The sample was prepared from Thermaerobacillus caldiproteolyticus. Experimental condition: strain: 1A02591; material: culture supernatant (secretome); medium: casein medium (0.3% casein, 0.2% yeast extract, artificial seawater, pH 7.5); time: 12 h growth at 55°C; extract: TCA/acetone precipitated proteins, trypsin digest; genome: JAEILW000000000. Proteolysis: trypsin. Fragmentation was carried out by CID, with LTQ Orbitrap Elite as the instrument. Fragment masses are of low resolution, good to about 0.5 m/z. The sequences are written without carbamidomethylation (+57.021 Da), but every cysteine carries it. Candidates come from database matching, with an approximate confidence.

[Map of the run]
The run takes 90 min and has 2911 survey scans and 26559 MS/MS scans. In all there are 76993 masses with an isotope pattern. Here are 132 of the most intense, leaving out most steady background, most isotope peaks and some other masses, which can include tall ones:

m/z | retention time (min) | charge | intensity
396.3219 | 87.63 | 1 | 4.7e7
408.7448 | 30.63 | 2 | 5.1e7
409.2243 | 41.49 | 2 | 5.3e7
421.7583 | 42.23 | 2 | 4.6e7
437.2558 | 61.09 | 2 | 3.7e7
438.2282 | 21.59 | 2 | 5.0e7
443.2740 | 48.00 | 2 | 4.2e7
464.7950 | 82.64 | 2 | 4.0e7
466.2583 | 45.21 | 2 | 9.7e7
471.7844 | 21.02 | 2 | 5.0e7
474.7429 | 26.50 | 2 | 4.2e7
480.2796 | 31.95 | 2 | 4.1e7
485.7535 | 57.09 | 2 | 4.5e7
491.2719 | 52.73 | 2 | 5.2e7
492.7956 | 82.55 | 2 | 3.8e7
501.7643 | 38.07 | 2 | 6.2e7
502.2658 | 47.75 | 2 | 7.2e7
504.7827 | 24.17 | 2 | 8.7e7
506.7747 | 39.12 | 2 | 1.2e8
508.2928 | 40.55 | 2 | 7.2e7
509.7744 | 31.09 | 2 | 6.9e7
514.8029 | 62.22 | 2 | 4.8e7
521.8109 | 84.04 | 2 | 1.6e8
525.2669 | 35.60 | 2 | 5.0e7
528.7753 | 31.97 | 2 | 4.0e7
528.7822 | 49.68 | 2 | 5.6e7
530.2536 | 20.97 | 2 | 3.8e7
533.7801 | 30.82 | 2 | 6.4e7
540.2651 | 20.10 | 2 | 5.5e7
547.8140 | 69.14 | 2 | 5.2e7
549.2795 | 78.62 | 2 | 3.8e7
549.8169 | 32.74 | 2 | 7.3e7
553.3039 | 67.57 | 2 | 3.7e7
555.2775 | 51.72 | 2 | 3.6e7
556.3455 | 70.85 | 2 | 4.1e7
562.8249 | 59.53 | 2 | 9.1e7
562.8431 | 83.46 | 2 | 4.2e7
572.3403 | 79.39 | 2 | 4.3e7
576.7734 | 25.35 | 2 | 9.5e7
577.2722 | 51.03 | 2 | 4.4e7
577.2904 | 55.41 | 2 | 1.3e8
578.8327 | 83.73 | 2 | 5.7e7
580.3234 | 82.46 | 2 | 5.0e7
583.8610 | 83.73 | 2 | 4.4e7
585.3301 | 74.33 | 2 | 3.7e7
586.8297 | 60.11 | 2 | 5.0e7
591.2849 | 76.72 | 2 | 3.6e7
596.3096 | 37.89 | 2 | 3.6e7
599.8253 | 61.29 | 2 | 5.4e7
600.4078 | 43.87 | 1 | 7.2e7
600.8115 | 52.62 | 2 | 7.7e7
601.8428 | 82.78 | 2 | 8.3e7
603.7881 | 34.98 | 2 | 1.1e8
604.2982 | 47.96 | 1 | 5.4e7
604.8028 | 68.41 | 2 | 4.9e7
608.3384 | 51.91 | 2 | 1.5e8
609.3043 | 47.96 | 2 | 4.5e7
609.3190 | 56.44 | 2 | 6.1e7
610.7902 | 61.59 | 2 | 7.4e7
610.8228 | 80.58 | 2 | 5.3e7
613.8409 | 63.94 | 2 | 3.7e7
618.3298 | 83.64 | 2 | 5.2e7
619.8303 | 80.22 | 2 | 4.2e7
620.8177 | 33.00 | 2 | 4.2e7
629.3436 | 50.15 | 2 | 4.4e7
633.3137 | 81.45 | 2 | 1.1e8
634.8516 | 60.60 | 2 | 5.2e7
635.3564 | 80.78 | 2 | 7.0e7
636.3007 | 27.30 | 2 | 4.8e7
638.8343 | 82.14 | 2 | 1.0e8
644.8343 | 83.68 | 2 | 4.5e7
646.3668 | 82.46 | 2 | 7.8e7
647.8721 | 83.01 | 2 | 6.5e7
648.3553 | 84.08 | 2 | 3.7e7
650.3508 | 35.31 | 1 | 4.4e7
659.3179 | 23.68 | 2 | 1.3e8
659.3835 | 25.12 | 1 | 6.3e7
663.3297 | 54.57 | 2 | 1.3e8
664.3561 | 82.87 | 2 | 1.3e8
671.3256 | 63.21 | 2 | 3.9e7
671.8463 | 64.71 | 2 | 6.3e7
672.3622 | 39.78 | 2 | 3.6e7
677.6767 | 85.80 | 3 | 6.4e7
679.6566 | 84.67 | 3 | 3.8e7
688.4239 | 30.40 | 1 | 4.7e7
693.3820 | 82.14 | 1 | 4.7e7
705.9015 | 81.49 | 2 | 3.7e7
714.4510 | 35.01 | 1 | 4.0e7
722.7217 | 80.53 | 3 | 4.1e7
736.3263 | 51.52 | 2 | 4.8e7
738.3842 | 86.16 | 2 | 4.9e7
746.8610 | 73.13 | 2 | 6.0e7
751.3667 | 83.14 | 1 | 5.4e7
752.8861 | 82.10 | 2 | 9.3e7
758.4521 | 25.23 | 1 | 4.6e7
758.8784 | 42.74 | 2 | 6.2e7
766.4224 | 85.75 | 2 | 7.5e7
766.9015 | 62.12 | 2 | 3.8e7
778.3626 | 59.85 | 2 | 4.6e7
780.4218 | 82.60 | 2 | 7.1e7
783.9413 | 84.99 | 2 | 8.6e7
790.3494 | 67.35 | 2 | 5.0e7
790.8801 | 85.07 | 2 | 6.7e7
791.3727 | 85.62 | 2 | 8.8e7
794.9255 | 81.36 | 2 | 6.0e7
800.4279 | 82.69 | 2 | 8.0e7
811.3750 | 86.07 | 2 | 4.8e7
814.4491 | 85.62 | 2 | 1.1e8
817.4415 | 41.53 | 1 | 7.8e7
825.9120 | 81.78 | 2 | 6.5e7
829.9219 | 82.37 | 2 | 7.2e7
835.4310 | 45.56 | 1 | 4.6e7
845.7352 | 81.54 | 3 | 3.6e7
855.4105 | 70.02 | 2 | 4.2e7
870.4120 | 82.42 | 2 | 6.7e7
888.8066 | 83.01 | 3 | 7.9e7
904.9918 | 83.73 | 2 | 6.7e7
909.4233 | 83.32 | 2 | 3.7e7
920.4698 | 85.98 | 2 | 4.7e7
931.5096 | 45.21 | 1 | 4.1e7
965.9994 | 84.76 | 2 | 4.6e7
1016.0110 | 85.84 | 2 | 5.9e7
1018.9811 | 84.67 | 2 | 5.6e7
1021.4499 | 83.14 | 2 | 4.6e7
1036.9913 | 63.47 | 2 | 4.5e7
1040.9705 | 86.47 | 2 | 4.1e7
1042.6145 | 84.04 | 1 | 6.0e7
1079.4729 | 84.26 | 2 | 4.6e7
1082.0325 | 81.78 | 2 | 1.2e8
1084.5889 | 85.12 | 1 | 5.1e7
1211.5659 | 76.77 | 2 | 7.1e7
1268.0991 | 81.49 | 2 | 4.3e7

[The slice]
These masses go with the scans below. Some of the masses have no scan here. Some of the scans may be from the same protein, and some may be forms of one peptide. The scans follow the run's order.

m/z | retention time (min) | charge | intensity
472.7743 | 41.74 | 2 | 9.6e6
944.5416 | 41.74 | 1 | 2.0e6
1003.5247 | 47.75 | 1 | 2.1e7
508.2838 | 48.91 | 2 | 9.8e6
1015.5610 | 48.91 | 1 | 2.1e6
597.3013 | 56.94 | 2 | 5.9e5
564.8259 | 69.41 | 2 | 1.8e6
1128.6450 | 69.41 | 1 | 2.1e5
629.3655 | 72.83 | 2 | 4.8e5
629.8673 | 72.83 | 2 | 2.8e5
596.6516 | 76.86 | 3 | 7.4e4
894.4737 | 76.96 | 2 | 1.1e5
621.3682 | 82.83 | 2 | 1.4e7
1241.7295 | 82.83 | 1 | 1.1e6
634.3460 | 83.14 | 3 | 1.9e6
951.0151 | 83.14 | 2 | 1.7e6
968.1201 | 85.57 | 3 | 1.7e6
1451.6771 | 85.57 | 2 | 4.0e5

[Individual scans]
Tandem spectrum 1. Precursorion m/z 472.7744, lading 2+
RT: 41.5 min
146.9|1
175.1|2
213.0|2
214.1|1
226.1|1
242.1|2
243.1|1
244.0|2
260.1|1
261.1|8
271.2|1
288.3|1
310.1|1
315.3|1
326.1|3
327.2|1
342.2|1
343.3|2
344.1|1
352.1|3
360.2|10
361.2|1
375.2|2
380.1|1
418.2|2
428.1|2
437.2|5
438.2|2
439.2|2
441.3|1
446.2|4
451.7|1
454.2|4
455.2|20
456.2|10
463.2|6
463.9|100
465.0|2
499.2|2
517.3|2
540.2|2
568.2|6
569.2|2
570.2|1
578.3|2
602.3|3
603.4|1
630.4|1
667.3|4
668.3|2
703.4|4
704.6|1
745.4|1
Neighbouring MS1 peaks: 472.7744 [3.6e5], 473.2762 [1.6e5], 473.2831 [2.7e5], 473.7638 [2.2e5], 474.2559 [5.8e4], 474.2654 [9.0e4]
Interpreted peaks:
ion	m/z
y(2)	261.1
y(3)	360.2
y(5)	602.3
y(6)	703.4
y(6) 2+	352.1
b(3)-NH3	326.1
b(4)-H2O	454.2
b(4)-NH3	455.2
b(5)-NH3	568.2
b(6)-NH3	667.3
precursor-H2O 2+	463.9
y(3) isotope	361.2
b(5)-NH3 isotope	569.2
y(5) isotope	603.4
b(6)-NH3 isotope	668.3
y(6) isotope	704.6
Best candidate: QLTEIVNK
Confidence: strong

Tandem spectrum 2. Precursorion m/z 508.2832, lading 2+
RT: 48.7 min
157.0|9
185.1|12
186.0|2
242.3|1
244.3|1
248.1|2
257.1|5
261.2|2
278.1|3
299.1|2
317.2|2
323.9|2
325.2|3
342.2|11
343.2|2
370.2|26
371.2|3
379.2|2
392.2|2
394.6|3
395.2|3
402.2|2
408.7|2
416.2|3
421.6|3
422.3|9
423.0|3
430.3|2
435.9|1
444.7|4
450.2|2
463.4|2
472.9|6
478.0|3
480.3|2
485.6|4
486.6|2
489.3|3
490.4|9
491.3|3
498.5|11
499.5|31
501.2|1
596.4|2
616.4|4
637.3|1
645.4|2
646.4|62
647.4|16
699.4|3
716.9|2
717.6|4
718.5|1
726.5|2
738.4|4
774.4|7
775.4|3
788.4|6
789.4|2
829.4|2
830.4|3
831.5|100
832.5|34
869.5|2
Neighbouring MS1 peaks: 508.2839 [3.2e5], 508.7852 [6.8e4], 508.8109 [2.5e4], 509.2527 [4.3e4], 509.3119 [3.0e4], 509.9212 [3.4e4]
Interpreted peaks:
ion	m/z
y(2)	278.1
y(3)	379.2
y(6)	646.4
y(7)	717.6
y(8)	774.4
y(9)	831.5
y(9) 2+	416.2
y(10) 2+	472.9
b(2)	185.1
b(4)	299.1
b(5)	370.2
b(9)	738.4
y(7)-H2O	699.4
a(2)	157.0
a(5)	342.2
precursor-H2O 2+	499.5
b(5) isotope	371.2
y(6) isotope	647.4
y(7) isotope	718.5
y(8) isotope	775.4
y(9) isotope	832.5
Best candidate: ALGGAPVATMK
Confidence: very strong

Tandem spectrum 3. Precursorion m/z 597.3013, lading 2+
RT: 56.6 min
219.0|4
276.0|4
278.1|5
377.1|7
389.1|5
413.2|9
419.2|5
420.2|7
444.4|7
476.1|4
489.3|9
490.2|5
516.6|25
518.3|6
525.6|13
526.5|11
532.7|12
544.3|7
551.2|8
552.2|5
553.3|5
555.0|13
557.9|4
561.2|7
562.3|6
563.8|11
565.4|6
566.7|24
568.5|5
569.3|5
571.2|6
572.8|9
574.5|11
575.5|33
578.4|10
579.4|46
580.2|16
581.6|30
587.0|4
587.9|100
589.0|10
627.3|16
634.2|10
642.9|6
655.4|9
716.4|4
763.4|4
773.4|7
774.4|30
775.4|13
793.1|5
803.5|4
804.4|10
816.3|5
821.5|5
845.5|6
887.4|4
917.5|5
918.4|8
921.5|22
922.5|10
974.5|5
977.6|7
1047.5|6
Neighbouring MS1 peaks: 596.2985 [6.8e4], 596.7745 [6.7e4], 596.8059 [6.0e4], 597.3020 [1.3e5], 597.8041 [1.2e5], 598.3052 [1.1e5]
Interpreted peaks:
ion	m/z
y(2)	276.0
y(3)	413.2
y(5)	627.3
y(6)	774.4
y(7)	921.5
y(8) 2+	525.6
b(4)	420.2
b(8)	918.4
b(9)	1047.5
b(7)-H2O	763.4
precursor-H2O 2+	587.9
y(6) isotope	775.4
y(7) isotope	922.5
Best candidate: GSQFFTLHEK
Confidence: very strong

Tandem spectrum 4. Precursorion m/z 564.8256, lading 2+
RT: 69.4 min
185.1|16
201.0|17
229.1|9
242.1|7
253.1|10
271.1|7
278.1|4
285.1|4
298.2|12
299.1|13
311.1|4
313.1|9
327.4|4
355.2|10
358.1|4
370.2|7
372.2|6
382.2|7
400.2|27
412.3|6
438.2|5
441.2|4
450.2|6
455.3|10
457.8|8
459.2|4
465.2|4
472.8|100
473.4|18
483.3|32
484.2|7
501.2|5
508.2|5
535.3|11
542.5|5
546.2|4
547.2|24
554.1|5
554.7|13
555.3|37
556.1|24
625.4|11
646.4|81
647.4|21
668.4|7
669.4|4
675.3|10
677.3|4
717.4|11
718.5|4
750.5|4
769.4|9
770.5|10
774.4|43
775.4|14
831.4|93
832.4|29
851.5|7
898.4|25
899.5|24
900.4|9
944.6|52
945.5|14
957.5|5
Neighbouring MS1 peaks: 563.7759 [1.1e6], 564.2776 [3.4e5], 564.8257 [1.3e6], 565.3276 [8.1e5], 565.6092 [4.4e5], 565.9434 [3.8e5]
Compared with scan 2, this peptide measures about 113.08 Da heavier. Recurring here: scan 2's y(2), y(6), y(7), y(8), y(9) and y(10) 2+. Moved by the same mass: scan 2's b(2) to 298.2 (b(3) here), b(4) to 412.3 (b(5) here), b(5) to 483.3 (b(6) here), b(9) to 851.5 (b(10) here).
Interpreted peaks:
ion	m/z
y(2)	278.1
y(4)	450.2
y(6)	646.4
y(7)	717.4
y(8)	774.4
y(9)	831.4
y(10)	944.6
y(10) 2+	472.8
b(2)	185.1
b(3)	298.2
b(4)	355.2
b(5)	412.3
b(6)	483.3
b(9)	750.5
b(10)	851.5
b(6)-H2O	465.2
a(4)	327.4
a(6)	455.3
b(6) isotope	484.2
y(6) isotope	647.4
y(7) isotope	718.5
y(8) isotope	775.4
y(9) isotope	832.4
y(10) isotope	945.5
Best candidate: LALGGAPVATMK
Confidence: very strong

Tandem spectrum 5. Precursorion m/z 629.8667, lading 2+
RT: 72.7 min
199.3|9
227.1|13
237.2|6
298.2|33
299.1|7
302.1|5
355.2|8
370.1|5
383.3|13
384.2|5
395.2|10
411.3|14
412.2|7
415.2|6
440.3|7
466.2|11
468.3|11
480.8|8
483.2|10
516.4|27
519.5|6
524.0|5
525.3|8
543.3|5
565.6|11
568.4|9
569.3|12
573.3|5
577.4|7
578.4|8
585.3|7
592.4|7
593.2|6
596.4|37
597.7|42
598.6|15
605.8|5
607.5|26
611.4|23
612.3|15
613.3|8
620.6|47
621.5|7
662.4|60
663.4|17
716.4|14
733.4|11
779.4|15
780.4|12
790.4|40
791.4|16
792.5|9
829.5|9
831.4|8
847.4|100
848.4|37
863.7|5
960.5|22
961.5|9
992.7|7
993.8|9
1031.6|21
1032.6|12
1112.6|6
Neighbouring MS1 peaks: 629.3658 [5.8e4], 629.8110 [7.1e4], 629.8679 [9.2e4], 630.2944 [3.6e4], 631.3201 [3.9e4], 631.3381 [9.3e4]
Interpreted peaks:
ion	m/z
y(3)	395.2
y(4)	466.2
y(6)	662.4
y(7)	733.4
y(8)	790.4
y(9)	847.4
y(10)	960.5
y(10) 2+	480.8
y(11)	1031.6
y(11) 2+	516.4
b(2)	227.1
b(3)	298.2
b(4)	411.3
b(5)	468.3
b(6)	525.3
b(7)	596.4
b(10)	863.7
y(7)-NH3	716.4
y(9)-H2O	829.5
y(9)-H2O 2+	415.2
b(7)-H2O	578.4
a(2)	199.3
a(4)	383.3
a(5)	440.3
a(7)	568.4
precursor-H2O 2+	620.6
y(6) isotope	663.4
y(8) isotope	791.4
y(9) isotope	848.4
y(10) isotope	961.5
y(11) isotope	1032.6
Best candidate: LLALGGAPVATM(+15.99)K at M+1
Confidence: very strong

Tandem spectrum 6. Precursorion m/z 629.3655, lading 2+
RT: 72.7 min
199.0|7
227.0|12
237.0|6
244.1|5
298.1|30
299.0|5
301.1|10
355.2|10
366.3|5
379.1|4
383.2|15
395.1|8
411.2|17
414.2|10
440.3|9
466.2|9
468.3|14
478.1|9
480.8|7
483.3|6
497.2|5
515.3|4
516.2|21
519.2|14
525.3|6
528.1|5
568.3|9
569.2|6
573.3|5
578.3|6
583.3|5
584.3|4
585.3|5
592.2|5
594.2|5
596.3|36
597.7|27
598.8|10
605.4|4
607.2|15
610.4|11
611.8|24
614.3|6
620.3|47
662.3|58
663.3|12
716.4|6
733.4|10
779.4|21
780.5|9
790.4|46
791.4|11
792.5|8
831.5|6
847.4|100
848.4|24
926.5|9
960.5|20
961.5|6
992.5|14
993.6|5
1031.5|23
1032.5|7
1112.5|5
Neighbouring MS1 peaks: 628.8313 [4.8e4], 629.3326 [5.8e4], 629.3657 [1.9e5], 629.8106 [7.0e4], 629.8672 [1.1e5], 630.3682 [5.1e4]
Interpreted peaks:
ion	m/z
y(3)	395.1
y(4)	466.2
y(6)	662.3
y(7)	733.4
y(8)	790.4
y(9)	847.4
y(10)	960.5
y(10) 2+	480.8
y(11)	1031.5
y(11) 2+	516.2
b(2)	227.0
b(3)	298.1
b(4)	411.2
b(5)	468.3
b(6)	525.3
b(7)	596.3
b(9)	792.5
y(7)-NH3	716.4
b(7)-H2O	578.3
a(4)	383.2
a(5)	440.3
a(6)	497.2
a(7)	568.3
precursor-H2O 2+	620.3
y(6) isotope	663.3
y(8) isotope	791.4
y(9) isotope	848.4
y(10) isotope	961.5
y(11) isotope	1032.5
Best candidate: LLALGGAPVATM(+15.99)K
Confidence: very strong

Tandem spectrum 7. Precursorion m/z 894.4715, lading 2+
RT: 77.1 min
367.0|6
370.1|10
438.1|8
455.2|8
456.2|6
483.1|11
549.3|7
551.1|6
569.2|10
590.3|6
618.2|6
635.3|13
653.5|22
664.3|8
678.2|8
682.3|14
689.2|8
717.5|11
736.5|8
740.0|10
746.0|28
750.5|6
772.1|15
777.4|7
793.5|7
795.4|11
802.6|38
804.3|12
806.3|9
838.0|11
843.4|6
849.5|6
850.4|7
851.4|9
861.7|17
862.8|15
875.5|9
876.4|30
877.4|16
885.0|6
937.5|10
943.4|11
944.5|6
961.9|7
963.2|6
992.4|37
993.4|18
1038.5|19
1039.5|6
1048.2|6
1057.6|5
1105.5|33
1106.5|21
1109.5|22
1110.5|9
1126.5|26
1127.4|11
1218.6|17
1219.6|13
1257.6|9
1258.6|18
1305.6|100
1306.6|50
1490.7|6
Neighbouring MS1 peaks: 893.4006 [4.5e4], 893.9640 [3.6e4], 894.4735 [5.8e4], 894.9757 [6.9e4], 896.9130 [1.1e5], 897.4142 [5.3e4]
Compared with scan 4, the neutral mass is about 659.29 Da heavier. Shared peaks include scan 4's b(6), b(9) and b(10). Moved by the same mass, divided by the ion's charge: that scan's y(2) to 937.5 (y(7) here), y(4) to 1109.5 (y(9) here), y(6) to 1305.6 (y(11) here), y(9) to 1490.7 (y(14) here), y(10) 2+ to 802.6 (y(15) 2+ here).
Interpreted peaks:
ion	m/z
y(4)	549.3
y(5)	678.2
y(6)	806.3
y(7)	937.5
y(8)	1038.5
y(9)	1109.5
y(11)	1305.6
y(11) 2+	653.5
y(12) 2+	689.2
y(13) 2+	717.5
y(14)	1490.7
y(14) 2+	746.0
y(15) 2+	802.6
y(16) 2+	838.0
b(6)	483.1
b(9)	750.5
b(10)	851.4
y(15)-H2O 2+	793.5
a(6)	455.2
y(8) isotope	1039.5
y(11) isotope	1306.6
Best candidate: LALGGAPVATMKECLEK
Confidence: very strong

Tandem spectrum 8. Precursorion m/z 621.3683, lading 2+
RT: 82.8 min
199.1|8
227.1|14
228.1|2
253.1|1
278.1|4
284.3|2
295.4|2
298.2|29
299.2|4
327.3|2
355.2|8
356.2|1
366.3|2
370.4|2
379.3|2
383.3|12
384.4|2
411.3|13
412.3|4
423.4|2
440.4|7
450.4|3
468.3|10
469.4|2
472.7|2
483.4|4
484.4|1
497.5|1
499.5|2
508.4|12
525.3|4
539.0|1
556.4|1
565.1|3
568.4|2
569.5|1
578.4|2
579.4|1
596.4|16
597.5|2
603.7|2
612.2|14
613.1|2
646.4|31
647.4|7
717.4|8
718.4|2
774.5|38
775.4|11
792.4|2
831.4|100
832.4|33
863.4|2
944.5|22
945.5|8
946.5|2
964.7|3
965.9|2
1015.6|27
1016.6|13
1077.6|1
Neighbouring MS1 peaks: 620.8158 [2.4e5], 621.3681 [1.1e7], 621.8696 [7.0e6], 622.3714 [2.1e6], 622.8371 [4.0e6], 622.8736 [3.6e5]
Against scan 6, the neutral mass is about 15.99 Da lighter. Recurring here: that scan's b(2), b(3), b(4), b(5), b(6), b(7) and b(9). Moved by the same mass: scan 6's y(3) to 379.3, y(6) to 646.4, y(7) to 717.4, y(8) to 774.5, y(9) to 831.4.
Interpreted peaks:
ion	m/z
y(2)	278.1
y(3)	379.3
y(6)	646.4
y(7)	717.4
y(8)	774.5
y(9)	831.4
y(10)	944.5
y(10) 2+	472.7
y(11)	1015.6
y(11) 2+	508.4
y(12) 2+	565.1
b(2)	227.1
b(3)	298.2
b(4)	411.3
b(5)	468.3
b(6)	525.3
b(7)	596.4
b(9)	792.4
b(10)	863.4
b(11)	964.7
a(2)	199.1
a(4)	383.3
a(5)	440.4
precursor-H2O 2+	612.2
b(4) isotope	412.3
b(5) isotope	469.4
b(7) isotope	597.5
y(6) isotope	647.4
y(7) isotope	718.4
y(8) isotope	775.4
y(9) isotope	832.4
y(10) isotope	945.5
b(11) isotope	965.9
y(11) isotope	1016.6
Best candidate: LLALGGAPVATMK
Confidence: very strong

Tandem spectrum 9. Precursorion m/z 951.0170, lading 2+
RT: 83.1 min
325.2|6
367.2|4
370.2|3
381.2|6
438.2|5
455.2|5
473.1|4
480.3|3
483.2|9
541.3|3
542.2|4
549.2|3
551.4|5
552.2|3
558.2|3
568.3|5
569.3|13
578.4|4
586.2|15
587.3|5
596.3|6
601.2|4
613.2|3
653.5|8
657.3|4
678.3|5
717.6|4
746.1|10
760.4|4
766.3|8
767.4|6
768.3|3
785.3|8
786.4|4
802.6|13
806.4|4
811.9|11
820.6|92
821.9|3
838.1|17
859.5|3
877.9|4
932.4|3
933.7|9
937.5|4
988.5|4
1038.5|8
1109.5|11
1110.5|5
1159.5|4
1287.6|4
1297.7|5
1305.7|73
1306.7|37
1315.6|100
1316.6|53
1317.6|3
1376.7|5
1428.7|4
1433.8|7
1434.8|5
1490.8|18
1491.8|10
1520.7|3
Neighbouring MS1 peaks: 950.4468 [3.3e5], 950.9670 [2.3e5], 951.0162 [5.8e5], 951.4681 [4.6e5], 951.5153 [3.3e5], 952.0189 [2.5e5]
Compared with scan 7, this peptide measures about 113.09 Da heavier. The peaks in common include scan 7's y(9), y(11), y(11) 2+, y(13) 2+, y(14), y(14) 2+, y(15) 2+ and y(16) 2+. Shifted by that mass: scan 7's b(6) to 596.3 (b(7) here).
Interpreted peaks:
ion	m/z
y(4)	549.2
y(5)	678.3
y(6)	806.4
y(7)	937.5
y(8)	1038.5
y(9)	1109.5
y(11)	1305.7
y(11) 2+	653.5
y(12)	1376.7
y(13)	1433.8
y(13) 2+	717.6
y(14)	1490.8
y(14) 2+	746.1
y(15) 2+	802.6
y(16) 2+	838.1
b(7)	596.3
y(11)-H2O	1287.6
b(7)-H2O	578.4
a(7)	568.3
y(9) isotope	1110.5
y(11) isotope	1306.7
y(13) isotope	1434.8
y(14) isotope	1491.8
Best candidate: LLALGGAPVATMKECLEK
Confidence: very strong

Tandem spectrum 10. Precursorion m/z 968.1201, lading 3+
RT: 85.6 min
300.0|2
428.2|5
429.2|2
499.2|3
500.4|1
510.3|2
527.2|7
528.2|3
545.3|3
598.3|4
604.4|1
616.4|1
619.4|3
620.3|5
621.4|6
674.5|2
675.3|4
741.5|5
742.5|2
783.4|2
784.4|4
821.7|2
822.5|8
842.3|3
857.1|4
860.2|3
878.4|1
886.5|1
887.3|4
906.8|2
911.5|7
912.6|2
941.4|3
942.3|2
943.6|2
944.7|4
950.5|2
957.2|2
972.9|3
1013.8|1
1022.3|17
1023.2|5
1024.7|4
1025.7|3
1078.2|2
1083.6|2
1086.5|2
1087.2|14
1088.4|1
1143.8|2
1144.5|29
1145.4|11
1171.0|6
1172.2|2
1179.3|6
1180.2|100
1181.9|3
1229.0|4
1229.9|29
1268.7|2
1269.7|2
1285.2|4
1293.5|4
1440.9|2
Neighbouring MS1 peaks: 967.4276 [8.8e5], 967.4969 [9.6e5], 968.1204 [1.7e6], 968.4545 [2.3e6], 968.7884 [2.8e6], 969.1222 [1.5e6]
Interpreted peaks:
ion	m/z
y(6)	741.5
y(8)	911.5
y(9)	1024.7
y(11)	1268.7
y(13)	1440.9
y(19) 2+	1022.3
y(21) 2+	1144.5
y(24) 2+	1293.5
b(5)	545.3
b(5)-H2O	527.2
b(6)-H2O	598.3
b(8)-H2O	842.3
b(9)-H2O	941.4
y(6) isotope	742.5
y(8) isotope	912.6
b(9)-H2O isotope	942.3
y(9) isotope	1025.7
y(11) isotope	1269.7
Best candidate: EGMQVADEVGDETTGDMLLGIHQSLEK
Confidence: very strong

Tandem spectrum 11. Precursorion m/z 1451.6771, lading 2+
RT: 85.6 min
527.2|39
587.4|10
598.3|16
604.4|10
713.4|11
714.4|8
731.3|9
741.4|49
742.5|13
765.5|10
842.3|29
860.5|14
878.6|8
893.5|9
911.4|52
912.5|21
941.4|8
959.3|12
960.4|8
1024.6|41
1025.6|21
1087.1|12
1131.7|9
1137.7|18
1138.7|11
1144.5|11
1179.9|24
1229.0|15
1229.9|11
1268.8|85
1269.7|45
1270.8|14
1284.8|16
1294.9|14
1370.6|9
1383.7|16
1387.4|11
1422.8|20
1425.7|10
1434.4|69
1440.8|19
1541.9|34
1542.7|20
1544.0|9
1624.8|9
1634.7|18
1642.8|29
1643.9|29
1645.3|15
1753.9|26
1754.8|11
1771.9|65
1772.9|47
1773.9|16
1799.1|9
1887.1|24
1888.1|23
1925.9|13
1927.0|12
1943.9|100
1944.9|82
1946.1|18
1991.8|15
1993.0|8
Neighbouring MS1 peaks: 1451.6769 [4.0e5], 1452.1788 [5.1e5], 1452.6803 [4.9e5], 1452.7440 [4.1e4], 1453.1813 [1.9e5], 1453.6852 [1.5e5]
The same neutral mass as scan 10, at another charge and at about the same time. Recurring here: scan 10's y(6), y(8), y(9), y(11) and y(13).
Interpreted peaks:
ion	m/z
y(5)	604.4
y(6)	741.4
y(8)	911.4
y(9)	1024.6
y(10)	1137.7
y(11)	1268.8
y(12)	1383.7
y(13)	1440.8
y(14)	1541.9
y(15)	1642.8
y(16)	1771.9
y(17)	1887.1
y(18)	1943.9
y(23) 2+	1229.0
y(26) 2+	1387.4
b(7)	731.3
b(8)	860.5
b(9)	959.3
b(16)	1634.7
b(19)	1991.8
y(5)-NH3	587.4
y(8)-H2O	893.5
y(13)-H2O	1422.8
y(15)-H2O	1624.8
y(16)-H2O	1753.9
y(18)-H2O	1925.9
b(5)-H2O	527.2
b(6)-H2O	598.3
b(7)-H2O	713.4
b(8)-H2O	842.3
b(9)-H2O	941.4
y(6) isotope	742.5
y(8) isotope	912.5
b(9) isotope	960.4
y(9) isotope	1025.6
y(10) isotope	1138.7
y(11) isotope	1269.7
y(14) isotope	1542.7
y(15) isotope	1643.9
y(16) isotope	1772.9
y(17) isotope	1888.1
y(18)-H2O isotope	1927.0
y(18) isotope	1944.9
Best candidate: EGMQVADEVGDETTGDMLLGIHQSLEK
Confidence: very strong

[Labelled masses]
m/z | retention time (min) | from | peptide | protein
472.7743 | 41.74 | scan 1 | QLTEIVNK | Starvation-inducible DNA-binding protein (A0A7V9Z4N7)
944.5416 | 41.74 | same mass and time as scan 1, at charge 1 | QLTEIVNK | Starvation-inducible DNA-binding protein (A0A7V9Z4N7)
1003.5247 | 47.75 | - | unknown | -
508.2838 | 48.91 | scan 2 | ALGGAPVATMK | Starvation-inducible DNA-binding protein (A0A7V9Z4N7)
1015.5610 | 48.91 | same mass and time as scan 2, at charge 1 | ALGGAPVATMK | Starvation-inducible DNA-binding protein (A0A7V9Z4N7)
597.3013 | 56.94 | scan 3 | GSQFFTLHEK | Starvation-inducible DNA-binding protein (A0A7V9Z4N7)
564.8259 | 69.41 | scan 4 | LALGGAPVATMK | Starvation-inducible DNA-binding protein (A0A7V9Z4N7)
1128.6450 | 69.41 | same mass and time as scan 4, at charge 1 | LALGGAPVATMK | Starvation-inducible DNA-binding protein (A0A7V9Z4N7)
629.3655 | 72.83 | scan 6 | LLALGGAPVATM(+15.99)K | Starvation-inducible DNA-binding protein (A0A7V9Z4N7)
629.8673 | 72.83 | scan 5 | LLALGGAPVATM(+15.99)K at M+1 | Starvation-inducible DNA-binding protein (A0A7V9Z4N7)
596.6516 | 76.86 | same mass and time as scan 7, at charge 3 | LALGGAPVATMKECLEK | Starvation-inducible DNA-binding protein (A0A7V9Z4N7)
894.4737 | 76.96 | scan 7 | LALGGAPVATMKECLEK | Starvation-inducible DNA-binding protein (A0A7V9Z4N7)
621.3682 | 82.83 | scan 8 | LLALGGAPVATMK | Starvation-inducible DNA-binding protein (A0A7V9Z4N7)
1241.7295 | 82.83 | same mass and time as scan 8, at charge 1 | LLALGGAPVATMK | Starvation-inducible DNA-binding protein (A0A7V9Z4N7)
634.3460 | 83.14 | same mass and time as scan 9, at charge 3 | LLALGGAPVATMKECLEK | Starvation-inducible DNA-binding protein (A0A7V9Z4N7)
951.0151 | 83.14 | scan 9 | LLALGGAPVATMKECLEK | Starvation-inducible DNA-binding protein (A0A7V9Z4N7)
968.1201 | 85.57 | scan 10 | EGMQVADEVGDETTGDMLLGIHQSLEK | Starvation-inducible DNA-binding protein (A0A7V9Z4N7)
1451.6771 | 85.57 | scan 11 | EGMQVADEVGDETTGDMLLGIHQSLEK | Starvation-inducible DNA-binding protein (A0A7V9Z4N7)

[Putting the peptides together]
- Scans 1, 2, 3, 4, 5, 6, 7, 8, 9, 10 and 11: 8 peptides of Starvation-inducible DNA-binding protein (HNR31_000650, A0A7V9Z4N7, Thermaerobacillus caldiproteolyticus). These scans cover residues 7-14, 35-44, 63-80 and 112-138 of its 149 residues.